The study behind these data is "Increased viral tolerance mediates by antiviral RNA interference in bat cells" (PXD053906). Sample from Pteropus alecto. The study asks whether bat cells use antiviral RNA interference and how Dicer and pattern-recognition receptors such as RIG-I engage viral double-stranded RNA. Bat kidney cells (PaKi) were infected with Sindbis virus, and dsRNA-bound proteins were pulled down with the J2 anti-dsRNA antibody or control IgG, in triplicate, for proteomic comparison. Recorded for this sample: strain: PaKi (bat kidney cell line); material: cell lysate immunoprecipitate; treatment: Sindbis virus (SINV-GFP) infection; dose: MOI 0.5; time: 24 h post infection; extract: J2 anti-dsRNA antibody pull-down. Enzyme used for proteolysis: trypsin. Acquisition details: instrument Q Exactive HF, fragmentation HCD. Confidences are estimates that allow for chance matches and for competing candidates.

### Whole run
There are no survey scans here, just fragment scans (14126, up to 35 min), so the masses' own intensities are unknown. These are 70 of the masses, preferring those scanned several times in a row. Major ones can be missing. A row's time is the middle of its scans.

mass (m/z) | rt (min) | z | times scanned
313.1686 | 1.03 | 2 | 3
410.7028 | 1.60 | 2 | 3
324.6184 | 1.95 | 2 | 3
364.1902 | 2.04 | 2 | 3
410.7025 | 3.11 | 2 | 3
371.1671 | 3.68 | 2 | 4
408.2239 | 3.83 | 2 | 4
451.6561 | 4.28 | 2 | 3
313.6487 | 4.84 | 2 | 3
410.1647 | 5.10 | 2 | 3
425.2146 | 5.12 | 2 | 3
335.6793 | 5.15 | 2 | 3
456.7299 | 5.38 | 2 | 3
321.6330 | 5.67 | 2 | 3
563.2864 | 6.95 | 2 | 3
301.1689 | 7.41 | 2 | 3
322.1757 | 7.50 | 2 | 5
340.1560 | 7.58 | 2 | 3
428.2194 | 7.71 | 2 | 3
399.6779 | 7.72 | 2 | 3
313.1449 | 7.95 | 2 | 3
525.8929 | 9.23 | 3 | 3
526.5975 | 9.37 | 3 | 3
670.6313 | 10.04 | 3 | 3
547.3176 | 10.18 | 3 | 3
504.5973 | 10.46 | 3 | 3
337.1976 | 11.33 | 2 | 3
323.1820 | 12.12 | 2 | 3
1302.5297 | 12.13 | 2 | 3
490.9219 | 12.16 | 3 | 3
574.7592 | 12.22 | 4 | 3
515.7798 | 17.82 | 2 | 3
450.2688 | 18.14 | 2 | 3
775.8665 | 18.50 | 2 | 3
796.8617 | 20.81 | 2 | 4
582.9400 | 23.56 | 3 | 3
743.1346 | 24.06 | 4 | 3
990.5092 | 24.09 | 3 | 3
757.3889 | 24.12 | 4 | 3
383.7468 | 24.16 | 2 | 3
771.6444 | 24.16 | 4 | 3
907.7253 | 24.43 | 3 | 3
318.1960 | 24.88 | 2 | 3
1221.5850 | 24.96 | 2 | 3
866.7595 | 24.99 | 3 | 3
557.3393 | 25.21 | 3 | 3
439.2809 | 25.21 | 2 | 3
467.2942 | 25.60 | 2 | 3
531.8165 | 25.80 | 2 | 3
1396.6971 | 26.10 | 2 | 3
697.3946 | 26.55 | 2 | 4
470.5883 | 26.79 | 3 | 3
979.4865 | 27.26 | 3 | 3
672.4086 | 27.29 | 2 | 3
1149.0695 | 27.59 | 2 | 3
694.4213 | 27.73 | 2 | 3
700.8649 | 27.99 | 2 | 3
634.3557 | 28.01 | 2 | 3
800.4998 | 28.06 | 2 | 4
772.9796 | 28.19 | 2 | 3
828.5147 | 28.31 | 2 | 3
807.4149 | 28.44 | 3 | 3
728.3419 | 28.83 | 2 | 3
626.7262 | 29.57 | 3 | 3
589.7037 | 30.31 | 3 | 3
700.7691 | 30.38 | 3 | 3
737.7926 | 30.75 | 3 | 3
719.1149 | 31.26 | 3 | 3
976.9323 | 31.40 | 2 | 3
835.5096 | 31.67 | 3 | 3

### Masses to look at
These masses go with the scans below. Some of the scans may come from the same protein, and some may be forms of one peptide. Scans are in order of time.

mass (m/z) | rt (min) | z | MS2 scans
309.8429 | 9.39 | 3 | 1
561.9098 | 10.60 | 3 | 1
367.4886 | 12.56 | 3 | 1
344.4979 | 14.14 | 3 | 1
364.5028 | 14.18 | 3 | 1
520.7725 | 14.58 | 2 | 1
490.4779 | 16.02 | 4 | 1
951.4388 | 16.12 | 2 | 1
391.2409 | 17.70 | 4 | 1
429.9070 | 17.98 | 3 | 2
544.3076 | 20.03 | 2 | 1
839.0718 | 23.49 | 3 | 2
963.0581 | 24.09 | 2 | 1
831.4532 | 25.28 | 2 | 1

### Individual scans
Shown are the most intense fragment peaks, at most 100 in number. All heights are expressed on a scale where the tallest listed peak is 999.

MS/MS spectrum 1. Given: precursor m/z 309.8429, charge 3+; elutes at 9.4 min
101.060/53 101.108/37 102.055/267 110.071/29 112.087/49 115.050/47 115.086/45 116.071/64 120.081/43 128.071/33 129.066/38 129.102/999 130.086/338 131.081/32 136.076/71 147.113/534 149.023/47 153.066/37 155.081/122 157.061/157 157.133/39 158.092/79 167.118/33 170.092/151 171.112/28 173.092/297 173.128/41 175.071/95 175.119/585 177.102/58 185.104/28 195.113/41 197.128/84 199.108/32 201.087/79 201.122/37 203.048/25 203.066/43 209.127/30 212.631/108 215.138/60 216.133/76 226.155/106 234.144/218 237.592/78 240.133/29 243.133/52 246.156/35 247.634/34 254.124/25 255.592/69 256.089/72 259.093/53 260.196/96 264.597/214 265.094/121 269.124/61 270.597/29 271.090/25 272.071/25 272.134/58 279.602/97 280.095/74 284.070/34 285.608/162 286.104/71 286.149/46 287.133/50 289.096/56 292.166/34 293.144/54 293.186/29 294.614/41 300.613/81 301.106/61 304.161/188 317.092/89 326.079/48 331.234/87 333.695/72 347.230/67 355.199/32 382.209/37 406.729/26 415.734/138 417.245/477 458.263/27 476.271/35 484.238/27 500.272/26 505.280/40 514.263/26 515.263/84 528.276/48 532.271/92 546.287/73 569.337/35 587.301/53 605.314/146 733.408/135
Best hit: KEPEPISK, fairly confident
Assignments:
a1+: 101.108
imm E: 102.055
y1-H2O+: 129.102
y1-NH3+: 130.086
y1+: 147.113
y2-H2O+: 216.133
y2+: 234.144
b2-H2O+: 240.133
y3+: 347.230
b3+: 355.199
b7-H2O++: 382.209
b4+: 484.238

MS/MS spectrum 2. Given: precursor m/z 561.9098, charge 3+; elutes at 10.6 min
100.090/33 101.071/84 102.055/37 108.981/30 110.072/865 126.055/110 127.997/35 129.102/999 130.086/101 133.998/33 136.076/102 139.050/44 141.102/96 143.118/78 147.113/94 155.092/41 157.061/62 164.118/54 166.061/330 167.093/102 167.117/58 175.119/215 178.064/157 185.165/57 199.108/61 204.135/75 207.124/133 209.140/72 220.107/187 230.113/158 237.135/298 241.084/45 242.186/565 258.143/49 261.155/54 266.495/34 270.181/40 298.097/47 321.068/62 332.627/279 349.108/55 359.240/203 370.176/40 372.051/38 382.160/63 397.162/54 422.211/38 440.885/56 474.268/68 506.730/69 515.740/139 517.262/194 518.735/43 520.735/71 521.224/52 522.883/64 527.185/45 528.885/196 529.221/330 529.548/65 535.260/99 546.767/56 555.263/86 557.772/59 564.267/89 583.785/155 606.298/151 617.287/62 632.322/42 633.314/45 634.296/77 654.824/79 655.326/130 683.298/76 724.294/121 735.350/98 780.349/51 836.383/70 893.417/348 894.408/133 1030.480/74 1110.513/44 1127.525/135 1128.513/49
Best hit: VHC[Carbamidomethyl]C[Carbamidomethyl]PHGTTC[Carbamidomethyl]DLAR, confident
Assignments:
imm H: 110.072
y1+: 175.119
a2+: 209.140
b2+: 237.135
y3+: 359.240
b3+: 397.162
y4+: 474.268
y9-H2O++: 506.730
y9++: 515.740
y13+++: 528.885
y13+++ 13C: 529.221
y10-H2O++: 555.263
y10++: 564.267
y5+: 634.296
y12++: 724.294
y6+: 735.350
y7+: 836.383
y8+: 893.417
y9+: 1030.480
y10-NH3+: 1110.513
y10+: 1127.525

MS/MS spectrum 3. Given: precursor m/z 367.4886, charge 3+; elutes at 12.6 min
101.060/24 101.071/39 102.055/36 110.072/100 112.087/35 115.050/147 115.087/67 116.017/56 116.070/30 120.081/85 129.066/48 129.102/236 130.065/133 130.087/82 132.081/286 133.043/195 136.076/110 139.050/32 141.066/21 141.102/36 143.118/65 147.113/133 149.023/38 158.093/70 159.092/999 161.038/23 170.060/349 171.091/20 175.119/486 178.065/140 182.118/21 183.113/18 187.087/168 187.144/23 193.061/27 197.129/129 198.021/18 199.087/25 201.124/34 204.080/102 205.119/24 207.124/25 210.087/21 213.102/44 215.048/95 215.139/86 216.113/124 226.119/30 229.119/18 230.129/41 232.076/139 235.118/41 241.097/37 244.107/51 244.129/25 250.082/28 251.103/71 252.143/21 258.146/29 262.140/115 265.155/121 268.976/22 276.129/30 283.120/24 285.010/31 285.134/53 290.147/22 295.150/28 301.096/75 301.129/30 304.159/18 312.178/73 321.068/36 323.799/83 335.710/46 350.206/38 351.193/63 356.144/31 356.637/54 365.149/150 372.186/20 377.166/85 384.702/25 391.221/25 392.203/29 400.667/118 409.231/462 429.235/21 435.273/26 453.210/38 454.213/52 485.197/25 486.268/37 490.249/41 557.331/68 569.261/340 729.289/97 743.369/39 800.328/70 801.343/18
Best hit: GGWAC[Carbamidomethyl]C[Carbamidomethyl]PHR, confident
Assignments:
imm H: 110.072
imm R-NH3: 112.087
b2+: 115.050
imm C(cam): 133.043
y1-NH3+: 158.093
imm W: 159.092
y1+: 175.119
internal AC[Carbamidomethyl]-CO: 204.080
y3++: 205.119
internal PH-CO: 207.124
internal GW-CO: 216.113
internal AC[Carbamidomethyl]: 232.076
internal PH: 235.118
internal GW: 244.107
b3-H2O+: 283.120
y4++: 285.134
y2-NH3+: 295.150
b3+: 301.129
y2+: 312.178
internal C[Carbamidomethyl]C[Carbamidomethyl]: 321.068
y5-NH3++: 356.637
y5++: 365.149
y3-H2O+: 391.221
y3-NH3+: 392.203
y6++: 400.667
y3+: 409.231
y7-NH3++: 485.197
y4+: 569.261
y5+: 729.289
y6+: 800.328

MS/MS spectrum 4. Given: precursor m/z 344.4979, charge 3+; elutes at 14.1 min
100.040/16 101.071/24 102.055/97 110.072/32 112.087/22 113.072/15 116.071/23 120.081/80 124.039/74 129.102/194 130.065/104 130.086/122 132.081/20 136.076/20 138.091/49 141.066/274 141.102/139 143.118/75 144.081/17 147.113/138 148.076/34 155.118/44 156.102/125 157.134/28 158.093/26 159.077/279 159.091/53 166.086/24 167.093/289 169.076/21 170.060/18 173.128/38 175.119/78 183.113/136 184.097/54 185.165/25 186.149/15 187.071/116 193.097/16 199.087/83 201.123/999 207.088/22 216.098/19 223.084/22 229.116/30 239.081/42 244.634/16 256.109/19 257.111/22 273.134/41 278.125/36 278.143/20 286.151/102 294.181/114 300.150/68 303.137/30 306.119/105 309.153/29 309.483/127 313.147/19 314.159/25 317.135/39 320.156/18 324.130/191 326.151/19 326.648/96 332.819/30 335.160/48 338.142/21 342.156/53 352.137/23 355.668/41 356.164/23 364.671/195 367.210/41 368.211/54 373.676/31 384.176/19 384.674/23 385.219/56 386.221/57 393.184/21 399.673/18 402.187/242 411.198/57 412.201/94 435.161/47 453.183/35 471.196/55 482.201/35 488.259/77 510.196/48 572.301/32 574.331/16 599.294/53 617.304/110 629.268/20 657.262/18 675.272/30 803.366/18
Best hit: DLGEEH[Carbamidomethyl]FK, fairly confident
Assignments:
imm E: 102.055
imm H: 110.072
imm F: 120.081
y1-H2O+: 129.102
y1-NH3+: 130.086
y1+: 147.113
a2+: 201.123
b2+: 229.116
y3++: 244.634
y2+: 294.181
y4-H2O++: 300.150
y4++: 309.153
y5-H2O++: 364.671
y5++: 373.676
y6-H2O++: 393.184
y6++: 402.187
internal EH[Carbamidomethyl]F: 471.196
y3+: 488.259
internal GEEH[Carbamidomethyl]: 510.196
y4-H2O+: 599.294
y4+: 617.304
y6+: 803.366

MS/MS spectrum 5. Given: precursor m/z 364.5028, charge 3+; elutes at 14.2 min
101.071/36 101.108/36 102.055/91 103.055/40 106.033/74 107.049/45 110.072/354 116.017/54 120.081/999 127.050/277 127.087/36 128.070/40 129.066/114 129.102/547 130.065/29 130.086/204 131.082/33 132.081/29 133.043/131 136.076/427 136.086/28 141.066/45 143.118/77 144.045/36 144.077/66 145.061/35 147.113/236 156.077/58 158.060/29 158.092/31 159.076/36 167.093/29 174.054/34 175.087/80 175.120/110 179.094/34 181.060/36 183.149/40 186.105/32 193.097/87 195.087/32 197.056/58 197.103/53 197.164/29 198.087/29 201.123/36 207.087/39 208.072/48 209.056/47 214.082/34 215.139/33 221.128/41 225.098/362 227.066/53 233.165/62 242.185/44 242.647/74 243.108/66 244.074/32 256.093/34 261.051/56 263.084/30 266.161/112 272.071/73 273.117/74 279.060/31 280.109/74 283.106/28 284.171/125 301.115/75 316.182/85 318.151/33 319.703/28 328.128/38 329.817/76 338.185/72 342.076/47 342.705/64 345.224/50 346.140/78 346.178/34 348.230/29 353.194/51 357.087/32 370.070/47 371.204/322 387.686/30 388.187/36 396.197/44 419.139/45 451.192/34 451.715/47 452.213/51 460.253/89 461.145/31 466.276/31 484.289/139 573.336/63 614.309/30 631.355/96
Best hit: [Carbamidomethyl]-NEC[Carbamidomethyl]FLSHK, leaning or NE[Carbamidomethyl]C[Carbamidomethyl]FLSHK, doubtful
These differ only in where the modification sits.
Assignments (top candidate):
imm K: 101.108
imm E: 102.055
imm H: 110.072
imm F: 120.081
y1-H2O+: 129.102
y1-NH3+: 130.086
imm C(cam): 133.043
a1+: 144.077
y1+: 147.113
y3++: 186.105
y4++: 242.647
y2-H2O+: 266.161
a2+: 273.117
b2-H2O+: 283.106
y2+: 284.171
b2+: 301.115
y5++: 316.182
internal LSH: 338.185
y3-H2O+: 353.194
y3+: 371.204
y6-NH3++: 387.686
y6++: 396.197
y7-H2O++: 451.715
y7-H2O++ 13C: 452.213
b3+: 461.145
y4-H2O+: 466.276
y4+: 484.289
y5+: 631.355

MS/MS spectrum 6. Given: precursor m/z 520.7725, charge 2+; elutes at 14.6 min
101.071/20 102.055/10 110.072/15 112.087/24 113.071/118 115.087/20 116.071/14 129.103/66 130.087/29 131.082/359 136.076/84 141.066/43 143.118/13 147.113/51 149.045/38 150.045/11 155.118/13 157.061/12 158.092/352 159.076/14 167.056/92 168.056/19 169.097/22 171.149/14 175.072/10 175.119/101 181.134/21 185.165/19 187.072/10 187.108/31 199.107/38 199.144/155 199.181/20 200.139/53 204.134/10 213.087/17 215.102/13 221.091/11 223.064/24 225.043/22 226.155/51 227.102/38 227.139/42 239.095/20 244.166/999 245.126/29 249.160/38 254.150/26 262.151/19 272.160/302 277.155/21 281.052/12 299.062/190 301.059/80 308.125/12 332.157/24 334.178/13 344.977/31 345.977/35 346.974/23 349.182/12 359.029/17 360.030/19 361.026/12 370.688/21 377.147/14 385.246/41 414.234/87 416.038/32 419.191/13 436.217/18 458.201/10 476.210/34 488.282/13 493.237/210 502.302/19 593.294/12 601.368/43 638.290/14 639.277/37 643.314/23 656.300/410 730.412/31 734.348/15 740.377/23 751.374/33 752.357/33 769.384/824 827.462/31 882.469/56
Best hit: [Carbamidomethyl]-TIIDQHEK, leaning
Assignments:
imm Q: 101.071
imm E: 102.055
imm H: 110.072
y1-H2O+: 129.103
y1-NH3+: 130.087
a1+: 131.082
y1+: 147.113
b1+: 159.076
a2+: 244.166
b2-H2O+: 254.150
b2+: 272.160
b3+: 385.246
y5-H2O+: 638.290
y5-NH3+: 639.277
y5+: 656.300
y6-H2O+: 751.374
y6-NH3+: 752.357
y6+: 769.384
y7+: 882.469

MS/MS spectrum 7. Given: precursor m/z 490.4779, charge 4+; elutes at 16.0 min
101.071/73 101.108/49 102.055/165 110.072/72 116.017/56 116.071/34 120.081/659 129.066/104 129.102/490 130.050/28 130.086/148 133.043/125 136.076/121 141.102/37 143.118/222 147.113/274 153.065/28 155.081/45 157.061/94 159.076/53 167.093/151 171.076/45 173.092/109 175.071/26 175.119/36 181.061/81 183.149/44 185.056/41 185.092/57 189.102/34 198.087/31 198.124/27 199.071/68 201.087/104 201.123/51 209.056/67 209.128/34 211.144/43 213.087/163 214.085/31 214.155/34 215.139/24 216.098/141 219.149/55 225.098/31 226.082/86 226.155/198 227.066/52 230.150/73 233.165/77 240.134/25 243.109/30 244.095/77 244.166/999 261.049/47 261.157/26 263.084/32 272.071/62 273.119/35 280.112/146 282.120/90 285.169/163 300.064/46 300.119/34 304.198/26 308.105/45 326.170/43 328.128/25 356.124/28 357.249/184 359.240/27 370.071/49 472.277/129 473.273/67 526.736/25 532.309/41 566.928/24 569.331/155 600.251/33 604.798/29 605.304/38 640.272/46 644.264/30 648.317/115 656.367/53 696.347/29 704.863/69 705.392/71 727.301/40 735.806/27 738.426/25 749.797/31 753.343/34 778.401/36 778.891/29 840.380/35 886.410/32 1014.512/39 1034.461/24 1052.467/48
Best hit: NEC[Carbamidomethyl]FLSH[Carbamidomethyl]KDDSPDLPK, fairly confident
Assignments:
imm K: 101.108
imm E: 102.055
imm H: 110.072
imm F: 120.081
y1-H2O+: 129.102
y1-NH3+: 130.086
imm C(cam): 133.043
y1+: 147.113
internal LP-CO: 183.149
internal SP: 185.092
internal LS: 201.123
internal LP: 211.144
internal PD: 213.087
a2+: 216.098
b2-H2O+: 226.082
y2-H2O+: 226.155
b2-NH3+: 227.066
b2+: 244.095
y2+: 244.166
internal C[Carbamidomethyl]F-CO: 280.112
internal SH[Carbamidomethyl]: 282.120
y5++: 285.169
internal DSP: 300.119
internal C[Carbamidomethyl]F: 308.105
internal PDL: 326.170
y3+: 357.249
y4+: 472.277
y5+: 569.331
y10++: 604.798
y10++ 13C: 605.304
y11++: 648.317
y6+: 656.367
y12-NH3++: 696.347
y12++: 704.863
b12-NH3++: 735.806
y13++: 778.401
y8+: 886.410
y9+: 1014.512

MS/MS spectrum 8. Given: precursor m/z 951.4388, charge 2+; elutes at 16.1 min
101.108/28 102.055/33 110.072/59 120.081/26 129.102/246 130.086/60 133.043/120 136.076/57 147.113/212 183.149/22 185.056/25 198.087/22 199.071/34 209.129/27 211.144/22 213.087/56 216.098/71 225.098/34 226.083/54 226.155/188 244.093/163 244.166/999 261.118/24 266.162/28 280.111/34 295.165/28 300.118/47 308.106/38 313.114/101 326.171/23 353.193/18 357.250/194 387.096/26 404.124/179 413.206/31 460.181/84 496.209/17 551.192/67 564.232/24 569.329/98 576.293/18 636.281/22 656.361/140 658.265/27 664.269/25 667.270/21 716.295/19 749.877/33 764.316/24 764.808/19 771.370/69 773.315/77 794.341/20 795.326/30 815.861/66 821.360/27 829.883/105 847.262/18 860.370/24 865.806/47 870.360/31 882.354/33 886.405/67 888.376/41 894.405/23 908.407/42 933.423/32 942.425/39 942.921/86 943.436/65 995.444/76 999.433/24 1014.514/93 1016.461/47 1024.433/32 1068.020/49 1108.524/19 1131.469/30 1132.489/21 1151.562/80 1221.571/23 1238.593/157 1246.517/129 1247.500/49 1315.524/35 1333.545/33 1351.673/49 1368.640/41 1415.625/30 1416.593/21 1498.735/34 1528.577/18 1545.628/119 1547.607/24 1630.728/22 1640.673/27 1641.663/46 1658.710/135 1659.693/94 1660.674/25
Relative to scan 7, the neutral mass is about 57.02 Da lighter. Recurring here: that scan's b2+, y1+, y2+, y3+, y5+, y6+, y8+ and y9+. Moved by the same mass, divided by the ion's charge: that scan's y10++ to 576.293, y13++ to 749.877.
Best hit: NEC[Carbamidomethyl]FLSHKDDSPDLPK, confident
Assignments:
imm K: 101.108
imm E: 102.055
imm H: 110.072
imm F: 120.081
y1-H2O+: 129.102
y1-NH3+: 130.086
imm C(cam): 133.043
y1+: 147.113
internal LP-CO: 183.149
internal LP: 211.144
internal PD: 213.087
a2+: 216.098
internal SH: 225.098
b2-H2O+: 226.083
y2-H2O+: 226.155
b2+: 244.093
y2+: 244.166
internal HK: 266.162
internal C[Carbamidomethyl]F-CO: 280.111
internal DSP: 300.118
internal C[Carbamidomethyl]F: 308.106
internal PDL: 326.171
internal SHK: 353.193
y3+: 357.250
b3-NH3+: 387.096
b3+: 404.124
internal SPDL: 413.206
b4+: 551.192
y5+: 569.329
y10++: 576.293
a5+: 636.281
y6+: 656.361
b11-H2O++: 658.265
b5+: 664.269
b11++: 667.270
y13++: 749.877
b13-H2O++: 764.316
b13-NH3++: 764.808
b13++: 773.315
b14-NH3++: 821.360
y14++: 829.883
a7+: 860.370
b7-H2O+: 870.360
y8+: 886.405
b7+: 888.376
y15++: 894.405
precursor-H2O++: 942.425
precursor-NH3++: 942.921
b8-NH3+: 999.433
y9+: 1014.514
b8+: 1016.461
b9+: 1131.469
y10+: 1151.562
y11-NH3+: 1221.571
y11+: 1238.593
b10+: 1246.517
b11-H2O+: 1315.524
b11+: 1333.545
y12+: 1351.673
y13+: 1498.735
b13-NH3+: 1528.577
b13+: 1545.628
b14-H2O+: 1640.673
b14-NH3+: 1641.663
b14+: 1658.710

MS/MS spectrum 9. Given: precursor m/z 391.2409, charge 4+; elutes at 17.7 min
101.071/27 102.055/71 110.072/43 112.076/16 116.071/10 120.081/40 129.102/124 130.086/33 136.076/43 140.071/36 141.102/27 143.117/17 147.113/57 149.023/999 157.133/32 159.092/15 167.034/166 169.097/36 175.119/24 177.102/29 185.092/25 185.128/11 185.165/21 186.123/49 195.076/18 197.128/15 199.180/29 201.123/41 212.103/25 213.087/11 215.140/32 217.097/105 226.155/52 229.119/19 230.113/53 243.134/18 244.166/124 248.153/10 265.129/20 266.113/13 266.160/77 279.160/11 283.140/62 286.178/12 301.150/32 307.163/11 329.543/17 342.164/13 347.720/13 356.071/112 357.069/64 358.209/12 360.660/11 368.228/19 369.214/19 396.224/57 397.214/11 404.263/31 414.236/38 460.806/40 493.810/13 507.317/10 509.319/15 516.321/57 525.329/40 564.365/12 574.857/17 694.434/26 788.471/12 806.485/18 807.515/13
Best hit: QTALVELLK[Carbamidomethyl]HKPK, tentative or QTALVELLKH[Carbamidomethyl]KPK, doubtful
These differ only in where the modification sits.
Assignments (top candidate):
a1+: 101.071
imm E: 102.055
imm H: 110.072
y1-H2O+: 129.102
y1-NH3+: 130.086
y1+: 147.113
b2-H2O+: 212.103
b2-NH3+: 213.087
y2-H2O+: 226.155
b2+: 230.113
y2+: 244.166
b3-H2O+: 283.140
internal TAL: 286.178
b3+: 301.150
y5++: 347.720
b4-H2O+: 396.224
y6++: 404.263
b4+: 414.236
y7++: 460.806
y4+: 509.319
y8-H2O++: 516.321
y8++: 525.329
internal LK[Carbamidomethyl]HK: 564.365
y9++: 574.857
y5+: 694.434
y6+: 807.515

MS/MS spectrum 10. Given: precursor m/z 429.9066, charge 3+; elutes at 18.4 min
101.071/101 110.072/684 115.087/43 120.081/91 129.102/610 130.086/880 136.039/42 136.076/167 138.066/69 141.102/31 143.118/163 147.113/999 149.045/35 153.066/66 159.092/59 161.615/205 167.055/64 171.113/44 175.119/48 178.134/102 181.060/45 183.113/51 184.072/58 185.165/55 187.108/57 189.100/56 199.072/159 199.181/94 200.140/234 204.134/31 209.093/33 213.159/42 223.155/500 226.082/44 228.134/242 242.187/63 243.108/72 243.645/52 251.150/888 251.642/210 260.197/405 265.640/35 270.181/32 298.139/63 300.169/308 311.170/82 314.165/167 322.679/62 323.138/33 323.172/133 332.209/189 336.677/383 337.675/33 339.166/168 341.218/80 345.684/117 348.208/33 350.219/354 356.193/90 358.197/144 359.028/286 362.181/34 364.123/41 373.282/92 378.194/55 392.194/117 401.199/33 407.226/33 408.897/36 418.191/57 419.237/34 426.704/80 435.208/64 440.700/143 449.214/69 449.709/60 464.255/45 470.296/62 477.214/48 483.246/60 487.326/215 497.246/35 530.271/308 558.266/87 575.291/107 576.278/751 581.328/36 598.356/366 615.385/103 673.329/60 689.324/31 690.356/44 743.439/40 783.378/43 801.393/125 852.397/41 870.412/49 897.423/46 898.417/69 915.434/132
Best hit: HLVD[Dehydrated]EPQNLIK, leaning or HLVDE[Dehydrated]PQNLIK, doubtful
These differ only in where the modification sits.
Assignments (top candidate):
imm Q: 101.071
imm H: 110.072
y1-H2O+: 129.102
y1-NH3+: 130.086
y1+: 147.113
internal LV-CO: 185.165
internal NL-CO: 200.140
internal LV: 213.159
a2+: 223.155
internal NL: 228.134
y2-H2O+: 242.187
internal QN: 243.108
b2+: 251.150
y2+: 260.197
b3-H2O+: 332.209
internal NLI: 341.218
y6-NH3++: 348.208
b3+: 350.219
internal QNL: 356.193
y3+: 373.282
b7-H2O++: 392.194
b7++: 401.199
b8-H2O++: 449.214
b8-NH3++: 449.709
y4-NH3+: 470.296
y4+: 487.326
b5-H2O+: 558.266
b5+: 576.278
y5-NH3+: 598.356
y5+: 615.385
b6+: 673.329
b7-H2O+: 783.378
b7+: 801.393
b8-H2O+: 897.423
b8+: 915.434

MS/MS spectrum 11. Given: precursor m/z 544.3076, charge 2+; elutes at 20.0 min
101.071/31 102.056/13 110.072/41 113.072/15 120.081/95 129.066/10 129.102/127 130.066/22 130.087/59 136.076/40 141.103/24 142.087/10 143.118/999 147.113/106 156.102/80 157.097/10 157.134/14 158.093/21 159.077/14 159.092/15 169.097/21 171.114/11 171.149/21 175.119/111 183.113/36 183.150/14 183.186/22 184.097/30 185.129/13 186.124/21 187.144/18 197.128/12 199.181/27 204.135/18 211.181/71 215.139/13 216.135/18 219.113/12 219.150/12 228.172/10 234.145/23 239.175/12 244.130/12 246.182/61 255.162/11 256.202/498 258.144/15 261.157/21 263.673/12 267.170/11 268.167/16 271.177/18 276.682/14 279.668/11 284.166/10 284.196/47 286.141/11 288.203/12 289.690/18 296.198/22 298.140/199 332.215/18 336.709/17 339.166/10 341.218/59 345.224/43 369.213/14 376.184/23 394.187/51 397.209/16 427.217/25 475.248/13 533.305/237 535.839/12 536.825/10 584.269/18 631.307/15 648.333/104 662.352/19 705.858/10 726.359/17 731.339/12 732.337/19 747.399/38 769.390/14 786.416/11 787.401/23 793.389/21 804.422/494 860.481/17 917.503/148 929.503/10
Best hit: [Carbamidomethyl]-LLGVDGSTLR, fairly confident
Assignments:
internal GV-CO: 129.102
a1+: 143.118
internal GV: 157.097
y1-NH3+: 158.093
b1+: 171.114
y1+: 175.119
internal TL-CO: 187.144
internal TL-H2O: 197.128
internal TL: 215.139
a2+: 256.202
y2-NH3+: 271.177
b2+: 284.196
y2+: 288.203
b3+: 341.218
y5+: 533.305
y6-NH3+: 631.307
y6+: 648.333
y7+: 747.399
y8-H2O+: 786.416
y8-NH3+: 787.401
y8+: 804.422
y9+: 917.503

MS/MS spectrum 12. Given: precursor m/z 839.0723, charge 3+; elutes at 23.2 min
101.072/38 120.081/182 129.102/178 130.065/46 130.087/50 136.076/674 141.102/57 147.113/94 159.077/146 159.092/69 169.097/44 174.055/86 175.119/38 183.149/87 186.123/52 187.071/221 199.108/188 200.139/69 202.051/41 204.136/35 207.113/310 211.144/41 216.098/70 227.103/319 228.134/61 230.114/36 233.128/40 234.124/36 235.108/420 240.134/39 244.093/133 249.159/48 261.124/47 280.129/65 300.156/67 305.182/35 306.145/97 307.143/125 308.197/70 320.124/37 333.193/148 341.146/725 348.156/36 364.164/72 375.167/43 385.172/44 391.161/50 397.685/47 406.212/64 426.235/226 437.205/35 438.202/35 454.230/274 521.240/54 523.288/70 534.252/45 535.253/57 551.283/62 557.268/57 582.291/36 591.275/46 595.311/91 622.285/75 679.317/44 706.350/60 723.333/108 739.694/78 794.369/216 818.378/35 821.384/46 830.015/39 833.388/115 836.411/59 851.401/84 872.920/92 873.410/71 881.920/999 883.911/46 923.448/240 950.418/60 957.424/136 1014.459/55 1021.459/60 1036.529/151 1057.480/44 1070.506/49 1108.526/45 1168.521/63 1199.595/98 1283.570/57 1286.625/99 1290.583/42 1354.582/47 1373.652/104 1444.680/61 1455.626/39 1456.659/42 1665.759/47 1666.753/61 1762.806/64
Best hit: DAIPENLPPLTADFAEDK[Carbamidomethyl]DVC[Carbamidomethyl]K, leaning
Assignments:
imm F: 120.081
y1-H2O+: 129.102
y1-NH3+: 130.087
y1+: 147.113
a2+: 159.077
b2+: 187.071
y4++: 261.124
b3+: 300.156
y2+: 307.143
internal LPP: 308.197
internal PEN: 341.146
internal FAE: 348.156
y3+: 406.212
internal IPEN: 454.230
y4+: 521.240
internal PENLP: 551.283
internal PPLTAD: 595.311
b6-H2O+: 622.285
y5+: 706.350
y6+: 821.384
y14++: 833.388
y15-H2O++: 872.920
y15-NH3++: 873.410
y15++: 881.920
y7+: 950.418
y8+: 1021.459
y19++: 1108.526
y9+: 1168.521
y10+: 1283.570
y11+: 1354.582
y12+: 1455.626
y14+: 1665.759
y14+ 13C: 1666.753
y15+: 1762.806

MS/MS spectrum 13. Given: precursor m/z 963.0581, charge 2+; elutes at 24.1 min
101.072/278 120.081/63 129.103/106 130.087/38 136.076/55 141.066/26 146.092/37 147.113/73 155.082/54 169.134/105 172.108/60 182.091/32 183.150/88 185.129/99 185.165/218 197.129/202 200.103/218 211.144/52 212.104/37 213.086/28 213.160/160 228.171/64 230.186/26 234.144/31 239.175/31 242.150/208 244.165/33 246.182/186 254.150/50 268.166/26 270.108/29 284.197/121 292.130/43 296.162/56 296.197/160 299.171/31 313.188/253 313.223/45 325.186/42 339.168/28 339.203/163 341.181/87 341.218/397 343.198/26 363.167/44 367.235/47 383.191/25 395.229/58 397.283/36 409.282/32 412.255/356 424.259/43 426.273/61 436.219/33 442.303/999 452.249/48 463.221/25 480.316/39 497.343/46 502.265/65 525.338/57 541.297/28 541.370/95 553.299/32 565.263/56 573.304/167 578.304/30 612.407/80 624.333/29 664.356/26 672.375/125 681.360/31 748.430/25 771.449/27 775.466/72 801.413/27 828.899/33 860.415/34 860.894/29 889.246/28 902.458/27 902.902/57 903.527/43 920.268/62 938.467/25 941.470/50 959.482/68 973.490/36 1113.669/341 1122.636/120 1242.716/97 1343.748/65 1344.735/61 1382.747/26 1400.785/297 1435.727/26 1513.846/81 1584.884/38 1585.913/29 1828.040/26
Best hit: VLQALGTEPIQYAVPVVK, confident
Assignments:
imm Q: 101.072
y1-H2O+: 129.103
y1-NH3+: 130.087
imm Y: 136.076
y1+: 147.113
internal VP-CO: 169.134
internal QA-CO: 172.108
internal PI-CO: 183.150
internal AL: 185.129
a2+: 185.165
internal VP: 197.129
internal QA: 200.103
internal PI: 211.144
b2+: 213.160
y2-H2O+: 228.171
internal LQ: 242.150
y2+: 246.182
internal AVP: 268.166
internal QY: 292.130
internal VPV: 296.197
internal LQA: 313.188
a3+: 313.223
internal PIQ: 339.203
b3+: 341.218
internal ALGT: 343.198
internal QYA: 363.167
internal AVPV: 367.235
b4-NH3+: 395.229
b4+: 412.255
internal LQAL: 426.273
y4+: 442.303
a5+: 497.343
internal PIQY: 502.265
b5+: 525.338
y5+: 541.370
internal PIQYA: 573.304
y6+: 612.407
y12++: 672.375
y14-H2O++: 748.430
y7+: 775.466
y8+: 903.527
y10+: 1113.669
y11+: 1242.716
y12+: 1343.748
y13-H2O+: 1382.747
y13+: 1400.785
y14+: 1513.846
y15+: 1584.884

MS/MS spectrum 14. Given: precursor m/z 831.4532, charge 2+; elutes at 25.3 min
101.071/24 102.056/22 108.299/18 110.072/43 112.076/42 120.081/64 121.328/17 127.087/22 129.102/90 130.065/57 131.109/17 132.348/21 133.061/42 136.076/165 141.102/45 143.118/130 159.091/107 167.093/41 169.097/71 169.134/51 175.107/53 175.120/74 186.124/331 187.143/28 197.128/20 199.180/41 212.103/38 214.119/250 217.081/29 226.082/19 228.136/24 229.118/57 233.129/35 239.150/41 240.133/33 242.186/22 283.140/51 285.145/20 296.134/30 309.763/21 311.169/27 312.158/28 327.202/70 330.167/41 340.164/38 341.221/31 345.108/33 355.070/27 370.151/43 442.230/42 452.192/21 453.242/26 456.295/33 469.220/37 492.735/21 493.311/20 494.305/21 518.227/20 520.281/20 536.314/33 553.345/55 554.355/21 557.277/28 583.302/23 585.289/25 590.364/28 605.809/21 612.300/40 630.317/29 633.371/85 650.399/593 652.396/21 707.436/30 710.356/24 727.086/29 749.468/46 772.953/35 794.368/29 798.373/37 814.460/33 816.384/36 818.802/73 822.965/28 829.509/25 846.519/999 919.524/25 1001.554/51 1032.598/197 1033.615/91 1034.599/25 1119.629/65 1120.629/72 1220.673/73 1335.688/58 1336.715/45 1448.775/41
Best hit: NVLDTSWPVPPPALR, confident
Assignments:
internal PA-CO: 141.102
imm W: 159.091
internal PA: 169.097
internal PV-CO: 169.134
y1+: 175.120
a2+: 186.124
internal PV: 197.128
b2+: 214.119
internal DT: 217.081
internal LD: 229.118
b3+: 327.202
internal LDT: 330.167
b4+: 442.230
y4+: 456.295
y5-NH3+: 536.314
y5+: 553.345
b6-H2O+: 612.300
b6+: 630.317
y6-NH3+: 633.371
y6+: 650.399
y7+: 749.468
b7-H2O+: 798.373
b7+: 816.384
y8+: 846.519
y9+: 1032.598
y10+: 1119.629
y10+ 13C: 1120.629
y11+: 1220.673
y12+: 1335.688
y13+: 1448.775

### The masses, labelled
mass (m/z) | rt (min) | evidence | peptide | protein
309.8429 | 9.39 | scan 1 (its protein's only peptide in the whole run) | KEPEPISK | Protein SGT1 (L5KDB6) (rests on one peptide)
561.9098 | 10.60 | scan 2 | VHC[Carbamidomethyl]C[Carbamidomethyl]PHGTTC[Carbamidomethyl]DLAR | Progranulin (L5KTN6)
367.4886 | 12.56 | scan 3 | GGWAC[Carbamidomethyl]C[Carbamidomethyl]PHR | Progranulin (L5KTN6)
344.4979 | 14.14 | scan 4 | DLGEEH[Carbamidomethyl]FK | ALB of Bos taurus, a contaminant
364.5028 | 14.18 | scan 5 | [Carbamidomethyl]-NEC[Carbamidomethyl]FLSHK (uncertain) | ALB of Bos taurus, a contaminant, if the peptide is right
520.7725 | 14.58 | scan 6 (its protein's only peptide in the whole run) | [Carbamidomethyl]-TIIDQHEK (uncertain) | Dynein regulatory complex subunit 2 (L5KAP6), if the peptide is right (rests on one peptide)
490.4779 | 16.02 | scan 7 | NEC[Carbamidomethyl]FLSH[Carbamidomethyl]KDDSPDLPK | ALB of Bos taurus, a contaminant
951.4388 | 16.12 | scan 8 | NEC[Carbamidomethyl]FLSHKDDSPDLPK | ALB of Bos taurus, a contaminant
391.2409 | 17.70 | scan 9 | QTALVELLK[Carbamidomethyl]HKPK (uncertain) | ALB of Bos taurus, a contaminant, if the peptide is right
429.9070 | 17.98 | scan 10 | HLVD[Dehydrated]EPQNLIK (site uncertain) | ALB of Bos taurus, a contaminant
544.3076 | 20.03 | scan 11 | [Carbamidomethyl]-LLGVDGSTLR | Unconventional myosin-Ic (L5JUE5)
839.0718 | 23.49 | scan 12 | DAIPENLPPLTADFAEDK[Carbamidomethyl]DVC[Carbamidomethyl]K (uncertain) | ALB of Bos taurus, a contaminant, if the peptide is right
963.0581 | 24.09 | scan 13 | VLQALGTEPIQYAVPVVK | Unconventional myosin-Ic (L5JUE5)
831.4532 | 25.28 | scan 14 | NVLDTSWPVPPPALR | Unconventional myosin-Ic (L5JUE5)

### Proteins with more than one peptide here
- Scans 2 and 3: 2 peptides of Progranulin (PAL_GLEAN10004241, L5KTN6). These scans cover residues 194-207 and 392-400 of its 446 residues.
- Scans 4, 7, 8 and 10: 3 peptides of Albumin (ALB, P02769, Bos taurus), a common contaminant. These scans cover residues 37-44, 123-138 and 402-412 of its 607 residues. Scans 5, 9 and 12 may belong here too.
- Scans 11, 13 and 14: 3 peptides of Unconventional myosin-Ic (PAL_GLEAN10020002, L5JUE5). These scans cover residues 306-315, 769-783 and 852-869 of its 1001 residues.